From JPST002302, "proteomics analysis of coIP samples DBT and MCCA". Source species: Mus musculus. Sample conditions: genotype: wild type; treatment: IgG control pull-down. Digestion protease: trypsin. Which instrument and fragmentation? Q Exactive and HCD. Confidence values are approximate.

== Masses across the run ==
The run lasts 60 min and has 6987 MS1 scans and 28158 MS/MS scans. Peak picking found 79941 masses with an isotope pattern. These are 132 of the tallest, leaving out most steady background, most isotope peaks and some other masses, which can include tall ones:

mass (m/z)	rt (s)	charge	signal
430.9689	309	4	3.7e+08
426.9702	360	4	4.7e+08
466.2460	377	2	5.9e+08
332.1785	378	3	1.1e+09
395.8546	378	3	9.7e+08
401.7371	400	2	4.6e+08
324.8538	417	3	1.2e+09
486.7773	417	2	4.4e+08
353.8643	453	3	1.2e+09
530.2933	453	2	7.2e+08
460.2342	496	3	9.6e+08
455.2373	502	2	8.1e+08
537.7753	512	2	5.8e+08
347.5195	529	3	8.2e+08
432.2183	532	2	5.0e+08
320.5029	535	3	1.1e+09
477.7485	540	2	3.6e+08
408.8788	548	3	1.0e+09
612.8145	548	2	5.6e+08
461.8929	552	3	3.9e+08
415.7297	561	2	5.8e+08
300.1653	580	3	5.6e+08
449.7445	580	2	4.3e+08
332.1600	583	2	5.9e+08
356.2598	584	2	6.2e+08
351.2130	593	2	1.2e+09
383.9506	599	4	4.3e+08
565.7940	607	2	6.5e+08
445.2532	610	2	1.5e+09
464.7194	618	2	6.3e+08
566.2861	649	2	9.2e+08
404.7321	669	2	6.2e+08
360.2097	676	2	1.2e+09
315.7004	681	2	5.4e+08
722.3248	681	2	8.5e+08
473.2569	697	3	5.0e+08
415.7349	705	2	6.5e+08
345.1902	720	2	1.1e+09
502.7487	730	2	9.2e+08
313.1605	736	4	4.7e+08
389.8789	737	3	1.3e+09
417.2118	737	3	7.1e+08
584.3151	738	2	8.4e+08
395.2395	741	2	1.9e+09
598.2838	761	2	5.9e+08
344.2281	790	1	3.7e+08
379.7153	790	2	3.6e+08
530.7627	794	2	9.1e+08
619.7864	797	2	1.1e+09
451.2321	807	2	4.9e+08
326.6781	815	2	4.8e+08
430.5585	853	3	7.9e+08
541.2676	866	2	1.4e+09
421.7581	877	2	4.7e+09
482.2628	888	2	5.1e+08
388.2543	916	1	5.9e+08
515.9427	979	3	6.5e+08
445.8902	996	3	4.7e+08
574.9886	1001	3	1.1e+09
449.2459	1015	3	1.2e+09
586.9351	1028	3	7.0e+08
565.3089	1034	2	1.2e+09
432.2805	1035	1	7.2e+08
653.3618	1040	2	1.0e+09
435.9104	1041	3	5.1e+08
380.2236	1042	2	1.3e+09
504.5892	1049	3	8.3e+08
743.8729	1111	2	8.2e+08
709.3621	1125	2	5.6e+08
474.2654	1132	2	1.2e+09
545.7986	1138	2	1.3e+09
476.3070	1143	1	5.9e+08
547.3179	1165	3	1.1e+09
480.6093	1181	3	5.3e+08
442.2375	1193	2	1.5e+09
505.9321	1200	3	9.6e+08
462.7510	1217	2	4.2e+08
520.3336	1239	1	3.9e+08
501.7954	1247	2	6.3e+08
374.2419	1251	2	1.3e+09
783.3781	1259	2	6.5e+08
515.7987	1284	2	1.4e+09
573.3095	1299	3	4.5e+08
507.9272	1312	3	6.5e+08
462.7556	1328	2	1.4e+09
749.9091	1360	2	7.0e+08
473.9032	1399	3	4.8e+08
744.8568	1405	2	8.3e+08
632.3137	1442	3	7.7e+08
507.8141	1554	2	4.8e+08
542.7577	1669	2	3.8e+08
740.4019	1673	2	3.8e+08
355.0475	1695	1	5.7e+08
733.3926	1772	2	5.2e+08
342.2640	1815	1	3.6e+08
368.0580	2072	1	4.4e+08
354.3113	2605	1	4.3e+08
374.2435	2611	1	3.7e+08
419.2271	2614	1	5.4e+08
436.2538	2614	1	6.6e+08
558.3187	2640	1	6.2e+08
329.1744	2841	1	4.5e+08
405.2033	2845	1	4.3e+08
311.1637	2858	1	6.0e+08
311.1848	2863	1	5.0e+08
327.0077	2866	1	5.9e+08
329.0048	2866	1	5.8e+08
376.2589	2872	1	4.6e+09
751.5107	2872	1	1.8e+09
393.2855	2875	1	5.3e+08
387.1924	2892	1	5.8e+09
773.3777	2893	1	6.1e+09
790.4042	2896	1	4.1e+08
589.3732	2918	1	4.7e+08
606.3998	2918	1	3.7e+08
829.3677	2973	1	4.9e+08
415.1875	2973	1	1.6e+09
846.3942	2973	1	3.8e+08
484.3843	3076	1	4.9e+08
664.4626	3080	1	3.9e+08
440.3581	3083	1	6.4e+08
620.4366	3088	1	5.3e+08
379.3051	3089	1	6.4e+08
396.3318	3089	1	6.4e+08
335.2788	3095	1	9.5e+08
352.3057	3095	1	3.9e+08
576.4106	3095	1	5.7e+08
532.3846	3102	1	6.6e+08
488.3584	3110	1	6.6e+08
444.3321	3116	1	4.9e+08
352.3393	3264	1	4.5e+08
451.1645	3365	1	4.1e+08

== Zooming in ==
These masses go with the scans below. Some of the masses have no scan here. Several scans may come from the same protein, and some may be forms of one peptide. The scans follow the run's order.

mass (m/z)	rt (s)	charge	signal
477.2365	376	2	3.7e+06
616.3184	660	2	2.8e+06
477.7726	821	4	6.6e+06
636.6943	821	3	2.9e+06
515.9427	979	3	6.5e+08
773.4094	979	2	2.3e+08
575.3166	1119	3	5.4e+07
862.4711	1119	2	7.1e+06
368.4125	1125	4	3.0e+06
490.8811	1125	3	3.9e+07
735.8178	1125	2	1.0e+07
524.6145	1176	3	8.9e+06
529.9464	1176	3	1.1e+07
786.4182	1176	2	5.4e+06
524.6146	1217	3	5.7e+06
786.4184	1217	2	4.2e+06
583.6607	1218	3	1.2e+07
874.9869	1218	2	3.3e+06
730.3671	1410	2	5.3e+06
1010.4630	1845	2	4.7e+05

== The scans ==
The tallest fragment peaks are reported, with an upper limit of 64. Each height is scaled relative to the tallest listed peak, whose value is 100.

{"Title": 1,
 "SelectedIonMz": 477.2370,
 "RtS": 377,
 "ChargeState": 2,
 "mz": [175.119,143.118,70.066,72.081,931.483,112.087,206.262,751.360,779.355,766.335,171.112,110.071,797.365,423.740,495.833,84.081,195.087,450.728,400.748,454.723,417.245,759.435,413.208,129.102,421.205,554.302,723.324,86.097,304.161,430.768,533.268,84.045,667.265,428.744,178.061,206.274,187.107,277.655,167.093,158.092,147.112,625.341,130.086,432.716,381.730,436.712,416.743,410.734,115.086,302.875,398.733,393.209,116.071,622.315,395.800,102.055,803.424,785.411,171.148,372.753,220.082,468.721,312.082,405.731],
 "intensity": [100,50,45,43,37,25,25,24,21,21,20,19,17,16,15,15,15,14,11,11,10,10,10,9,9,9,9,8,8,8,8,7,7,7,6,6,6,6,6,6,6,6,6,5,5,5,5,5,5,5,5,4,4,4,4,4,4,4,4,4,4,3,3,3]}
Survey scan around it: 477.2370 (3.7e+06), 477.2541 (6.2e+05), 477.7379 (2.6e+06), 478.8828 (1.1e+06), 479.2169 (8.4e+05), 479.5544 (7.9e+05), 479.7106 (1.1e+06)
Ranked matches:
  AVVEQTER and a sodium ion in place of a proton (+21.982 Da), position not fixed by the fragments [90%]
From: Myosin-6 (Myh6, Q02566) (or a close relative)
Peak identities:
m/z 72.081: V immonium
m/z 84.045: E-H2O immonium
m/z 102.055: E immonium
m/z 112.087: R-NH3 immonium
m/z 143.118: a2
m/z 158.092: y1-NH3
m/z 171.112: b2
m/z 175.119: y1
m/z 304.161: y2
m/z 393.209: a4
m/z 421.205: b4
m/z 432.716: y7-H2O²⁺
m/z 468.721: prec-NH3²⁺
m/z 533.268: y4
m/z 667.265: y5-NH3
m/z 751.360: a7
m/z 766.335: y6-NH3
m/z 779.355: b7

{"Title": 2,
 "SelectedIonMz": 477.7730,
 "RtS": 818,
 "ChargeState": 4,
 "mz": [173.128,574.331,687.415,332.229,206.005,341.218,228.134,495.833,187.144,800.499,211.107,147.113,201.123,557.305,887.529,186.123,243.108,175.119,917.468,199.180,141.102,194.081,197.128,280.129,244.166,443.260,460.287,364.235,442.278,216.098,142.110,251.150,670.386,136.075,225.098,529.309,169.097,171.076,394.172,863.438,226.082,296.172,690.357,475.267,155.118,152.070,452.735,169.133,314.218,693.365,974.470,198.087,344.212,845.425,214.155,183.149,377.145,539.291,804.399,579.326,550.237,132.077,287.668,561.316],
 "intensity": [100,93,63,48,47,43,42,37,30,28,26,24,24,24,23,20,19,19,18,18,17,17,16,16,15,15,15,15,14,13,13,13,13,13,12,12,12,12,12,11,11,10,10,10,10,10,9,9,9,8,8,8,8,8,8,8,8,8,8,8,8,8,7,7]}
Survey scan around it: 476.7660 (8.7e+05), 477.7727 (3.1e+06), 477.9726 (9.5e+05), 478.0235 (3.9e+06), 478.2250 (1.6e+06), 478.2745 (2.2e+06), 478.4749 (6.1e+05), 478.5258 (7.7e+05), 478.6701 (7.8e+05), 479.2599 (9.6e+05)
Ranked matches:
  VQLLHSQNTSLINQK(cam)K [85%]
From: Myosin-6 (Myh6, Q02566) (or a close relative)
Peak identities:
m/z 147.113: y1
m/z 211.107: b2-NH3
m/z 228.134: b2
m/z 287.668: y4²⁺
m/z 314.218: y2-H2O
m/z 332.229: y2
m/z 341.218: b3
m/z 344.212: y5²⁺
m/z 364.235: int LLH
m/z 442.278: y3-H2O
m/z 443.260: y3-NH3
m/z 460.287: y3
m/z 557.305: y4-NH3
m/z 574.331: y4
m/z 670.386: y5-NH3
m/z 687.415: y5
m/z 800.499: y6
m/z 887.529: y7

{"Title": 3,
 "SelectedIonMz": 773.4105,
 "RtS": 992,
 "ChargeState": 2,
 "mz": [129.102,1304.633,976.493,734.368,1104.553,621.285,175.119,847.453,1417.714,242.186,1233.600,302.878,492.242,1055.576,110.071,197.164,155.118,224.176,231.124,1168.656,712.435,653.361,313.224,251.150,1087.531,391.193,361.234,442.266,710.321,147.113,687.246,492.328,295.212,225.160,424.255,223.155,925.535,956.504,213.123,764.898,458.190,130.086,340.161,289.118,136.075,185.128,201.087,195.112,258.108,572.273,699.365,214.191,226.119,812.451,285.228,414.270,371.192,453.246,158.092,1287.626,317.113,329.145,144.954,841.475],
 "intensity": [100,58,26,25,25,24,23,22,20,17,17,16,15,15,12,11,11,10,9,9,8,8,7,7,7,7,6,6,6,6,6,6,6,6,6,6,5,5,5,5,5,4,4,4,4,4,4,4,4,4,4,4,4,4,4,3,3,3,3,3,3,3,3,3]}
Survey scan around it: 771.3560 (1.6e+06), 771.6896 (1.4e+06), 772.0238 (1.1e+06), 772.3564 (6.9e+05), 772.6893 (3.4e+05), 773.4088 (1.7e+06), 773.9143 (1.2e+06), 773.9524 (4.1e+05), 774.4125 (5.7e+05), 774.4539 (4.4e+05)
Ranked matches:
  KLAEQELIETSER [99%]
From: Myosin-6 (Myh6, Q02566) (or a close relative)
Peak identities:
m/z 158.092: y1-NH3
m/z 175.119: y1
m/z 185.128: int LA
m/z 201.087: int AE
m/z 214.191: a2
m/z 224.176: b2-H2O
m/z 225.160: b2-NH3
m/z 242.186: b2
m/z 258.108: int EQ
m/z 285.228: a3
m/z 295.212: b3-H2O
m/z 313.224: b3
m/z 329.145: int AEQ
m/z 371.192: int QEL
m/z 391.193: y3
m/z 414.270: a4
m/z 424.255: b4-H2O
m/z 442.266: b4
m/z 458.190: int AEQE
m/z 492.242: y4
m/z 621.285: y5
m/z 699.365: b6
m/z 734.368: y6
m/z 764.898: prec-NH3²⁺
m/z 812.451: b7
m/z 847.453: y7
m/z 925.535: b8
m/z 976.493: y8
m/z 1087.531: y9-NH3
m/z 1104.553: y9
m/z 1233.600: y10
m/z 1304.633: y11
m/z 1417.714: y12

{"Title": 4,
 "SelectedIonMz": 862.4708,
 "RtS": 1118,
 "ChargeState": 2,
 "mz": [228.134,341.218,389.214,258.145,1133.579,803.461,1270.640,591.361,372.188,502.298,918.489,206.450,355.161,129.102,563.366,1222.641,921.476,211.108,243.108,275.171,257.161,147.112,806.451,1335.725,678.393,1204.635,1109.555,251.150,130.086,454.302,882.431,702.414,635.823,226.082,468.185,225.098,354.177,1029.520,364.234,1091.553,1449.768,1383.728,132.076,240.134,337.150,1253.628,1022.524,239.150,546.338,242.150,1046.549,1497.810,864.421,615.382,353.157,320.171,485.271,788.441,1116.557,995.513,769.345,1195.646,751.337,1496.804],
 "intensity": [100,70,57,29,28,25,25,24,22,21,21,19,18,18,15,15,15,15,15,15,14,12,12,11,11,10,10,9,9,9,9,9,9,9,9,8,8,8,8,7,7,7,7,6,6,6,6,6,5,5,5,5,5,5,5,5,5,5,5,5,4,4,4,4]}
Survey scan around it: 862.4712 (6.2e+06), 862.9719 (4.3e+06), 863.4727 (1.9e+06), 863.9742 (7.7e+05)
Compared with scan 2, this peptide measures about 184.14 Da lighter. Shared peaks include that scan's b2, b3 and y1.
Ranked matches:
  VQLLHSQN(deam)TSLINQK [99%]
From: Myosin-6 (Myh6, Q02566) (or a close relative)
Peak identities:
m/z 129.102: y1-H2O
m/z 130.086: y1-NH3
m/z 147.112: y1
m/z 211.108: b2-NH3
m/z 225.098: int HS
m/z 228.134: b2
m/z 242.150: int QL
m/z 243.108: int NQ
m/z 251.150: int LH
m/z 257.161: y2-H2O
m/z 258.145: y2-NH3
m/z 275.171: y2
m/z 341.218: b3
m/z 353.157: int HSQ
m/z 364.234: int LLH
m/z 372.188: y3-NH3
m/z 389.214: y3
m/z 454.302: b4
m/z 468.185: int HSQN(deam)
m/z 485.271: y4-NH3
m/z 502.298: y4
m/z 563.366: a5
m/z 591.361: b5
m/z 615.382: y5
m/z 635.823: y11²⁺
m/z 678.393: b6
m/z 702.414: y6
m/z 788.441: b7-H2O
m/z 803.461: y7
m/z 806.451: b7
m/z 918.489: y8
m/z 921.476: b8
m/z 1022.524: b9
m/z 1029.520: y9-NH3
m/z 1046.549: y9
m/z 1091.553: b10-H2O
m/z 1109.555: b10
m/z 1116.557: y10-NH3
m/z 1133.579: y10
m/z 1204.635: b11-H2O
m/z 1222.641: b11
m/z 1270.640: y11
m/z 1335.725: b12
m/z 1383.728: y12
m/z 1449.768: b13
m/z 1496.804: y13
m/z 1497.810: y13 isotope

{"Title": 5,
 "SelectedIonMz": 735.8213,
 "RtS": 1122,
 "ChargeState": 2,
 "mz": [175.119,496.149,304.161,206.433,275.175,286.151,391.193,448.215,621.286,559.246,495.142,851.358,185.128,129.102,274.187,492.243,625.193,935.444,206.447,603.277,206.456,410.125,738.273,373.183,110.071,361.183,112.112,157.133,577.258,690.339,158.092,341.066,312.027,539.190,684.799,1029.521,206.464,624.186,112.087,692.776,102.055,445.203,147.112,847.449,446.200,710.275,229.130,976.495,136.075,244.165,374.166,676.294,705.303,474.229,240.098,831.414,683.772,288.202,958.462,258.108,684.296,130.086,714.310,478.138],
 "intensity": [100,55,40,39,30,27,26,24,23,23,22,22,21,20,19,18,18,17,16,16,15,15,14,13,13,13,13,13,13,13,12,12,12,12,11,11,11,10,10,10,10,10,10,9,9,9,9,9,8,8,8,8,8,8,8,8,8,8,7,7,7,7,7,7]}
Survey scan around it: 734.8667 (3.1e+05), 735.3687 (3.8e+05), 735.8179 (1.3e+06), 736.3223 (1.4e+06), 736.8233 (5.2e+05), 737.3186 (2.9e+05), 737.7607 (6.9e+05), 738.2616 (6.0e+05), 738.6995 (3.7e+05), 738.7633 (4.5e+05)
Compared with scan 3, the neutral mass is about 75.18 Da lighter. Shared peaks include that scan's y1, y3, y4, y5, y7 and y8. Shifted by that mass: that scan's b6 to 624.186 (b5 here).
Ranked matches:
  LAEQELIETSER with an iron(III) ion in place of three protons (+52.911 Da) (unlocalised) [90%]
From: Myosin-6 (Myh6, Q02566) (or a close relative)
Peak identities:
m/z 102.055: E immonium
m/z 112.087: R-NH3 immonium
m/z 157.133: a2
m/z 158.092: y1-NH3
m/z 175.119: y1
m/z 185.128: b2
m/z 286.151: y2-H2O
m/z 304.161: y2
m/z 373.183: y3-H2O
m/z 374.166: y3-NH3
m/z 391.193: y3
m/z 474.229: y4-H2O
m/z 492.243: y4
m/z 495.142: b4
m/z 603.277: y5-H2O
m/z 621.286: y5
m/z 624.186: b5
m/z 847.449: y7
m/z 976.495: y8

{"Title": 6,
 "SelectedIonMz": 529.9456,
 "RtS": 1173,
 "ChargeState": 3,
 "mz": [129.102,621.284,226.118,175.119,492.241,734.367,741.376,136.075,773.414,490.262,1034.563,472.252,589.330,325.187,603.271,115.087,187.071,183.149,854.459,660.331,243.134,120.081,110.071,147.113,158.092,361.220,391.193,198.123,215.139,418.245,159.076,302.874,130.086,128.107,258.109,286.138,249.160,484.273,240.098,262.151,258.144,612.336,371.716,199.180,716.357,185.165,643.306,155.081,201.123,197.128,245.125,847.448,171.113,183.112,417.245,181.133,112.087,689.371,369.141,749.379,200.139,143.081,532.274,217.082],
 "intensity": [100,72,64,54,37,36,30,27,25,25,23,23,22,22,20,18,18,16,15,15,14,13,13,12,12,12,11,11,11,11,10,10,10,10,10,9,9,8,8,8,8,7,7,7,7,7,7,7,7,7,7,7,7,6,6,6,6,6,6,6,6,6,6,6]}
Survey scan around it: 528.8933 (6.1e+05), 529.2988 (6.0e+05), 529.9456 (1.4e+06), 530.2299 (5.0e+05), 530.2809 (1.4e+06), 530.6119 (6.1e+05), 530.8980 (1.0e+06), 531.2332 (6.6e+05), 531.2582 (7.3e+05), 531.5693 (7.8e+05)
Ranked matches:
  (ac)-KLAEQELIETSER [40%]
From: Myosin-6 (Myh6, Q02566) (or a close relative), if the peptide is right
Peak identities:
m/z 112.087: R-NH3 immonium
m/z 158.092: y1-NH3
m/z 171.113: b1
m/z 175.119: y1
m/z 391.193: y3
m/z 484.273: b4
m/z 492.241: y4
m/z 603.271: y5-H2O
m/z 612.336: b5
m/z 621.284: y5
m/z 716.357: y6-H2O
m/z 734.367: y6
m/z 741.376: b6
m/z 847.448: y7
m/z 854.459: b7

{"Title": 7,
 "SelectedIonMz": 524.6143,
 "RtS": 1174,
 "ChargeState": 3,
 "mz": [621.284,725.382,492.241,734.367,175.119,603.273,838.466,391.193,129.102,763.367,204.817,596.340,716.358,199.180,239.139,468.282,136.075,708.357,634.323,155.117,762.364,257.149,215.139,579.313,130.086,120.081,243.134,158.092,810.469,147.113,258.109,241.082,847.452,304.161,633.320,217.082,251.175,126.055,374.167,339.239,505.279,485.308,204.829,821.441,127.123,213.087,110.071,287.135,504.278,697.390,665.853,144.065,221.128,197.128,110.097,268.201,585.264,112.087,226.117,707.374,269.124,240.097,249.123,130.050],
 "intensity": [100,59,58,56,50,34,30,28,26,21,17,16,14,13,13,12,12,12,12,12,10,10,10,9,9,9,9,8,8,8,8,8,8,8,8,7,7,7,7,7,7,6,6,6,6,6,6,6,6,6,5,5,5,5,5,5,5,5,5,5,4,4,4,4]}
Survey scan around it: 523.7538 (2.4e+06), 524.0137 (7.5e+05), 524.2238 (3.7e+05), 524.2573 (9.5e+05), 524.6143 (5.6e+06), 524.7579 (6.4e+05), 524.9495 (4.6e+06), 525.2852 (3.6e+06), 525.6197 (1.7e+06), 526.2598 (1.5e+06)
Relative to scan 3, the neutral mass is about 26.01 Da heavier. The peaks in common include that scan's y1, y3, y4, y5, y6 and y7. Moved by the same mass: that scan's b2 to 268.201, b3 to 339.239, b4 to 468.282, b6 to 725.382, b7 to 838.466.
Ranked matches:
  (+26)-KLAEQELIETSER [90%]
From: Myosin-6 (Myh6, Q02566) (or a close relative)
Peak identities:
m/z 112.087: R-NH3 immonium
m/z 127.123: a1
m/z 155.117: b1
m/z 158.092: y1-NH3
m/z 175.119: y1
m/z 215.139: int EL-CO
m/z 217.082: int SE
m/z 240.097: int EQ-H2O
m/z 243.134: int EL
m/z 251.175: b2-NH3
m/z 258.109: int EQ
m/z 268.201: b2
m/z 287.135: y2-NH3
m/z 304.161: y2
m/z 339.239: b3
m/z 374.167: y3-NH3
m/z 391.193: y3
m/z 468.282: b4
m/z 492.241: y4
m/z 579.313: b5-NH3
m/z 596.340: b5
m/z 603.273: y5-H2O
m/z 621.284: y5
m/z 697.390: a6
m/z 707.374: b6-H2O
m/z 708.357: b6-NH3
m/z 716.358: y6-H2O
m/z 725.382: b6
m/z 734.367: y6
m/z 810.469: a7
m/z 821.441: b7-NH3
m/z 838.466: b7
m/z 847.452: y7

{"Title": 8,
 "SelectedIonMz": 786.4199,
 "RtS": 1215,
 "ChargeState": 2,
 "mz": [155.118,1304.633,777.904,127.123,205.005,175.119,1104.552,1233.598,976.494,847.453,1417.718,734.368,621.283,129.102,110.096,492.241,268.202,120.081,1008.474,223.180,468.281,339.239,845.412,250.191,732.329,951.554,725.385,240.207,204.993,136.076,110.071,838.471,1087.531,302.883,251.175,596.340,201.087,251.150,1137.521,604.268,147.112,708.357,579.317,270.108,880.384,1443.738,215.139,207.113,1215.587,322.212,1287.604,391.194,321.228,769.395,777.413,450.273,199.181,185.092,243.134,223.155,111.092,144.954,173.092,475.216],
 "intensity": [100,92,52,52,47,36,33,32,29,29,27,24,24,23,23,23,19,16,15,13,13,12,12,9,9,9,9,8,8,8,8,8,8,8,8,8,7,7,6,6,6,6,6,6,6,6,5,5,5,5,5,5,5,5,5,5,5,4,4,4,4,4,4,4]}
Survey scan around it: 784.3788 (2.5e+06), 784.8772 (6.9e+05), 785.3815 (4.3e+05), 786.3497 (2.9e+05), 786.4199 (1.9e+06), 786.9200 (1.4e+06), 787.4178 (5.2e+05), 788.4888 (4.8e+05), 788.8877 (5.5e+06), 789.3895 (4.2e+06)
The same neutral mass as scan 7, in a different charge state. Shared peaks include scan 7's b6, b7, y1, y3, y4, y5, y6 and y7.
Ranked matches:
  (+26)-KLAEQELIETSER [90%]
From: Myosin-6 (Myh6, Q02566) (or a close relative)
Peak identities:
m/z 127.123: a1
m/z 155.118: b1
m/z 173.092: int AE-CO
m/z 175.119: y1
m/z 201.087: int AE
m/z 215.139: int EL-CO
m/z 240.207: a2
m/z 243.134: int EL
m/z 250.191: b2-H2O
m/z 251.175: b2-NH3
m/z 268.202: b2
m/z 321.228: b3-H2O
m/z 322.212: b3-NH3
m/z 339.239: b3
m/z 391.194: y3
m/z 450.273: b4-H2O
m/z 468.281: b4
m/z 475.216: y4-NH3
m/z 492.241: y4
m/z 579.317: b5-NH3
m/z 596.340: b5
m/z 621.283: y5
m/z 708.357: b6-NH3
m/z 725.385: b6
m/z 734.368: y6
m/z 777.413: prec-H2O²⁺
m/z 777.904: prec-NH3²⁺
m/z 838.471: b7
m/z 847.453: y7
m/z 951.554: b8
m/z 976.494: y8
m/z 1087.531: y9-NH3
m/z 1104.552: y9
m/z 1215.587: y10-H2O
m/z 1233.598: y10
m/z 1287.604: y11-NH3
m/z 1304.633: y11
m/z 1417.718: y12

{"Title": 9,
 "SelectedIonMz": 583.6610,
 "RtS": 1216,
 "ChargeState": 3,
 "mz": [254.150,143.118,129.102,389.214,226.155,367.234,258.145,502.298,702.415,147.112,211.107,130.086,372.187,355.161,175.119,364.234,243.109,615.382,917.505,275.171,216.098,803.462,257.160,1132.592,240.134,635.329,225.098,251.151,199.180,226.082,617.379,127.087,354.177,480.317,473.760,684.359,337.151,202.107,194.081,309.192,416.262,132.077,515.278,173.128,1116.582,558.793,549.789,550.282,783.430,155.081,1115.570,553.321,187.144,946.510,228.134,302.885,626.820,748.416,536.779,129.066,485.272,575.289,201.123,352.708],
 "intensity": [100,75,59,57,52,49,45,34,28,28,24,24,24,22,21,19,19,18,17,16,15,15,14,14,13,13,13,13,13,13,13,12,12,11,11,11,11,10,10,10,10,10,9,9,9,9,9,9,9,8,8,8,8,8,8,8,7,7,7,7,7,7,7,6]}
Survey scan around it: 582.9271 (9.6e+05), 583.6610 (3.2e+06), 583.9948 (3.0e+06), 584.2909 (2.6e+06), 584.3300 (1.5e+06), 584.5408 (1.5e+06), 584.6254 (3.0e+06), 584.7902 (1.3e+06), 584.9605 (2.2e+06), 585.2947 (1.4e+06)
Compared with scan 4, the neutral mass is about 25.03 Da heavier. Shared peaks include scan 4's y1, y2, y3, y4, y5, y6 and y7. Moved by the same mass: that scan's b8 to 946.510.
Ranked matches:
  (+26)-VQLLHSQNTSLINQK [90%]
From: Myosin-6 (Myh6, Q02566) (or a close relative)
Peak identities:
m/z 129.102: y1-H2O
m/z 130.086: y1-NH3
m/z 147.112: y1
m/z 173.128: int SL-CO
m/z 201.123: int SL
m/z 216.098: int SQ
m/z 225.098: int HS
m/z 226.155: a2
m/z 228.134: int IN
m/z 243.109: int QN
m/z 251.151: int LH
m/z 254.150: b2
m/z 257.160: y2-H2O
m/z 258.145: y2-NH3
m/z 275.171: y2
m/z 309.192: b5²⁺
m/z 352.708: b6²⁺
m/z 364.234: int LLH
m/z 367.234: b3
m/z 372.187: y3-NH3
m/z 389.214: y3
m/z 473.760: b8²⁺
m/z 480.317: b4
m/z 485.272: y4-NH3
m/z 502.298: y4
m/z 515.278: b9-H2O²⁺
m/z 558.793: b10-H2O²⁺
m/z 615.382: y5
m/z 617.379: b5
m/z 626.820: y11-NH3²⁺
m/z 635.329: y11²⁺
m/z 702.415: y6
m/z 748.416: y13²⁺
m/z 803.462: y7
m/z 917.505: y8
m/z 946.510: b8
m/z 1115.570: y10-NH3
m/z 1116.582: b10-H2O
m/z 1132.592: y10

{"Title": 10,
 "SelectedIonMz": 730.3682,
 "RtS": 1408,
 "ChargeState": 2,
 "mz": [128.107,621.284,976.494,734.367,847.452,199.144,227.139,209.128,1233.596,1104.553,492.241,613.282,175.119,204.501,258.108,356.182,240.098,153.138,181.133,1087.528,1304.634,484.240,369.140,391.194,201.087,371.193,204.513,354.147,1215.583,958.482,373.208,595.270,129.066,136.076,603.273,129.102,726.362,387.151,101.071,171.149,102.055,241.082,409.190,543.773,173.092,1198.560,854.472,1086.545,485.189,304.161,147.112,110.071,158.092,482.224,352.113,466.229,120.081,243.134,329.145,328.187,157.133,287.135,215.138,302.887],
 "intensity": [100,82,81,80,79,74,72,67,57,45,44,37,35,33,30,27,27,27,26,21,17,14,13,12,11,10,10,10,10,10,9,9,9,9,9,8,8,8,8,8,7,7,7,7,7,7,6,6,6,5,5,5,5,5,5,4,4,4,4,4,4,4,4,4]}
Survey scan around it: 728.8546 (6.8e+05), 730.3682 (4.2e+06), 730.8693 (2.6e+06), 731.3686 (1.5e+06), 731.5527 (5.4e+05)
Compared with scan 5, this peptide measures about 10.91 Da lighter. Shared peaks include scan 5's y1, y2, y3, y4, y5, y7 and y8. Moved by the same mass: that scan's b4 to 484.240, b5 to 613.282.
Ranked matches:
  (ac)-LAEQELIETSER [85%]
From: Myosin-6 (Myh6, Q02566) (or a close relative)
Peak identities:
m/z 101.071: Q immonium
m/z 102.055: E immonium
m/z 128.107: a1
m/z 158.092: y1-NH3
m/z 173.092: int AE-CO
m/z 175.119: y1
m/z 199.144: a2
m/z 201.087: int AE
m/z 209.128: b2-H2O
m/z 215.138: int EL-CO
m/z 227.139: b2
m/z 240.098: int EQ-H2O
m/z 243.134: int EL
m/z 258.108: int EQ
m/z 287.135: y2-NH3
m/z 304.161: y2
m/z 328.187: a3
m/z 329.145: int AEQ
m/z 356.182: b3
m/z 369.140: int EQE-H2O
m/z 371.193: int QEL
m/z 387.151: int EQE
m/z 391.194: y3
m/z 466.229: b4-H2O
m/z 484.240: b4
m/z 492.241: y4
m/z 543.773: y9-H2O²⁺
m/z 595.270: b5-H2O
m/z 603.273: y5-H2O
m/z 613.282: b5
m/z 621.284: y5
m/z 726.362: b6
m/z 734.367: y6
m/z 847.452: y7
m/z 958.482: y8-H2O
m/z 976.494: y8
m/z 1086.545: y9-H2O
m/z 1087.528: y9-NH3
m/z 1104.553: y9
m/z 1215.583: y10-H2O
m/z 1233.596: y10
m/z 1304.634: y11

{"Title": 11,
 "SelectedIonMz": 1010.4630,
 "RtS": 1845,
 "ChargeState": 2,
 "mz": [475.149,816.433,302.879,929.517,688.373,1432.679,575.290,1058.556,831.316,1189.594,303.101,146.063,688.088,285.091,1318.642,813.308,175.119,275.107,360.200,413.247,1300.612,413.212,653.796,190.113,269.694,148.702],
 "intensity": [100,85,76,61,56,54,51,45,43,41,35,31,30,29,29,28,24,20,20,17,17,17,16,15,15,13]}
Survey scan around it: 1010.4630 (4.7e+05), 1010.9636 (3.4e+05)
Ranked matches:
  (+26)-M(ox)EGDLNEMEIQLSQANR [75%]
From: Myosin-6 (Myh6, Q02566), if the peptide is right
Peak identities:
m/z 146.063: a1
m/z 175.119: y1
m/z 275.107: a2
m/z 285.091: b2-H2O
m/z 303.101: b2
m/z 360.200: y3
m/z 475.149: b4
m/z 575.290: y5
m/z 688.373: y6
m/z 813.308: b7-H2O
m/z 816.433: y7
m/z 831.316: b7
m/z 929.517: y8
m/z 1058.556: y9
m/z 1189.594: y10
m/z 1318.642: y11
m/z 1432.679: y12

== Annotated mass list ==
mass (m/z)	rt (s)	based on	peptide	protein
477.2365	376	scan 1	AVVEQTER with a sodium ion in place of a proton (+21.982 Da) (unlocalised)	Myh6 (or a close relative)
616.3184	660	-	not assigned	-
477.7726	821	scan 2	VQLLHSQNTSLINQK(cam)K	Myh6 (or a close relative)
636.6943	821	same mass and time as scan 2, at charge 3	VQLLHSQNTSLINQK(cam)K	Myh6 (or a close relative)
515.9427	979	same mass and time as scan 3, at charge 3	KLAEQELIETSER	Myh6 (or a close relative)
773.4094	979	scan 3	KLAEQELIETSER	Myh6 (or a close relative)
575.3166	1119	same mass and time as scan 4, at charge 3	VQLLHSQN(deam)TSLINQK	Myh6 (or a close relative)
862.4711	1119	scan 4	VQLLHSQN(deam)TSLINQK	Myh6 (or a close relative)
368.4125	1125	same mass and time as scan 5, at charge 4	LAEQELIETSER, carrying an iron(III) ion in place of three protons (+52.911 Da) at an undetermined site	Myh6 (or a close relative)
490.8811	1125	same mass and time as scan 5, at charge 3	LAEQELIETSER, carrying an iron(III) ion in place of three protons (+52.911 Da) at an undetermined site	Myh6 (or a close relative)
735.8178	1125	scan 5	LAEQELIETSER with an iron(III) ion in place of three protons (+52.911 Da) (unlocalised)	Myh6 (or a close relative)
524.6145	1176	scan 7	(+26)-KLAEQELIETSER	Myh6 (or a close relative)
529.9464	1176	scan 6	(ac)-KLAEQELIETSER (only a guess)	Myh6 (or a close relative), if the peptide is right
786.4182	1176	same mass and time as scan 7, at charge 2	(+26)-KLAEQELIETSER	Myh6 (or a close relative)
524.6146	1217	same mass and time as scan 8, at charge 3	(+26)-KLAEQELIETSER	Myh6 (or a close relative)
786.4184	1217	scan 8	(+26)-KLAEQELIETSER	Myh6 (or a close relative)
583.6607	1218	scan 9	(+26)-VQLLHSQNTSLINQK	Myh6 (or a close relative)
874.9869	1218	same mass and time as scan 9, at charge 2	(+26)-VQLLHSQNTSLINQK	Myh6 (or a close relative)
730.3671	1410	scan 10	(ac)-LAEQELIETSER	Myh6 (or a close relative)
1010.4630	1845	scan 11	(+26)-M(ox)EGDLNEMEIQLSQANR (uncertain)	Myh6, if the peptide is right

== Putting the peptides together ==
- Scans 1, 2, 3, 4, 5, 7, 8, 9 and 10: 5 peptides of Myosin-6 (Myh6, Q02566). These scans cover residues 1692-1699 and 1702-1730 of its 1938 residues. Each could also come from a close relative. Scans 6 and 11 may belong here too.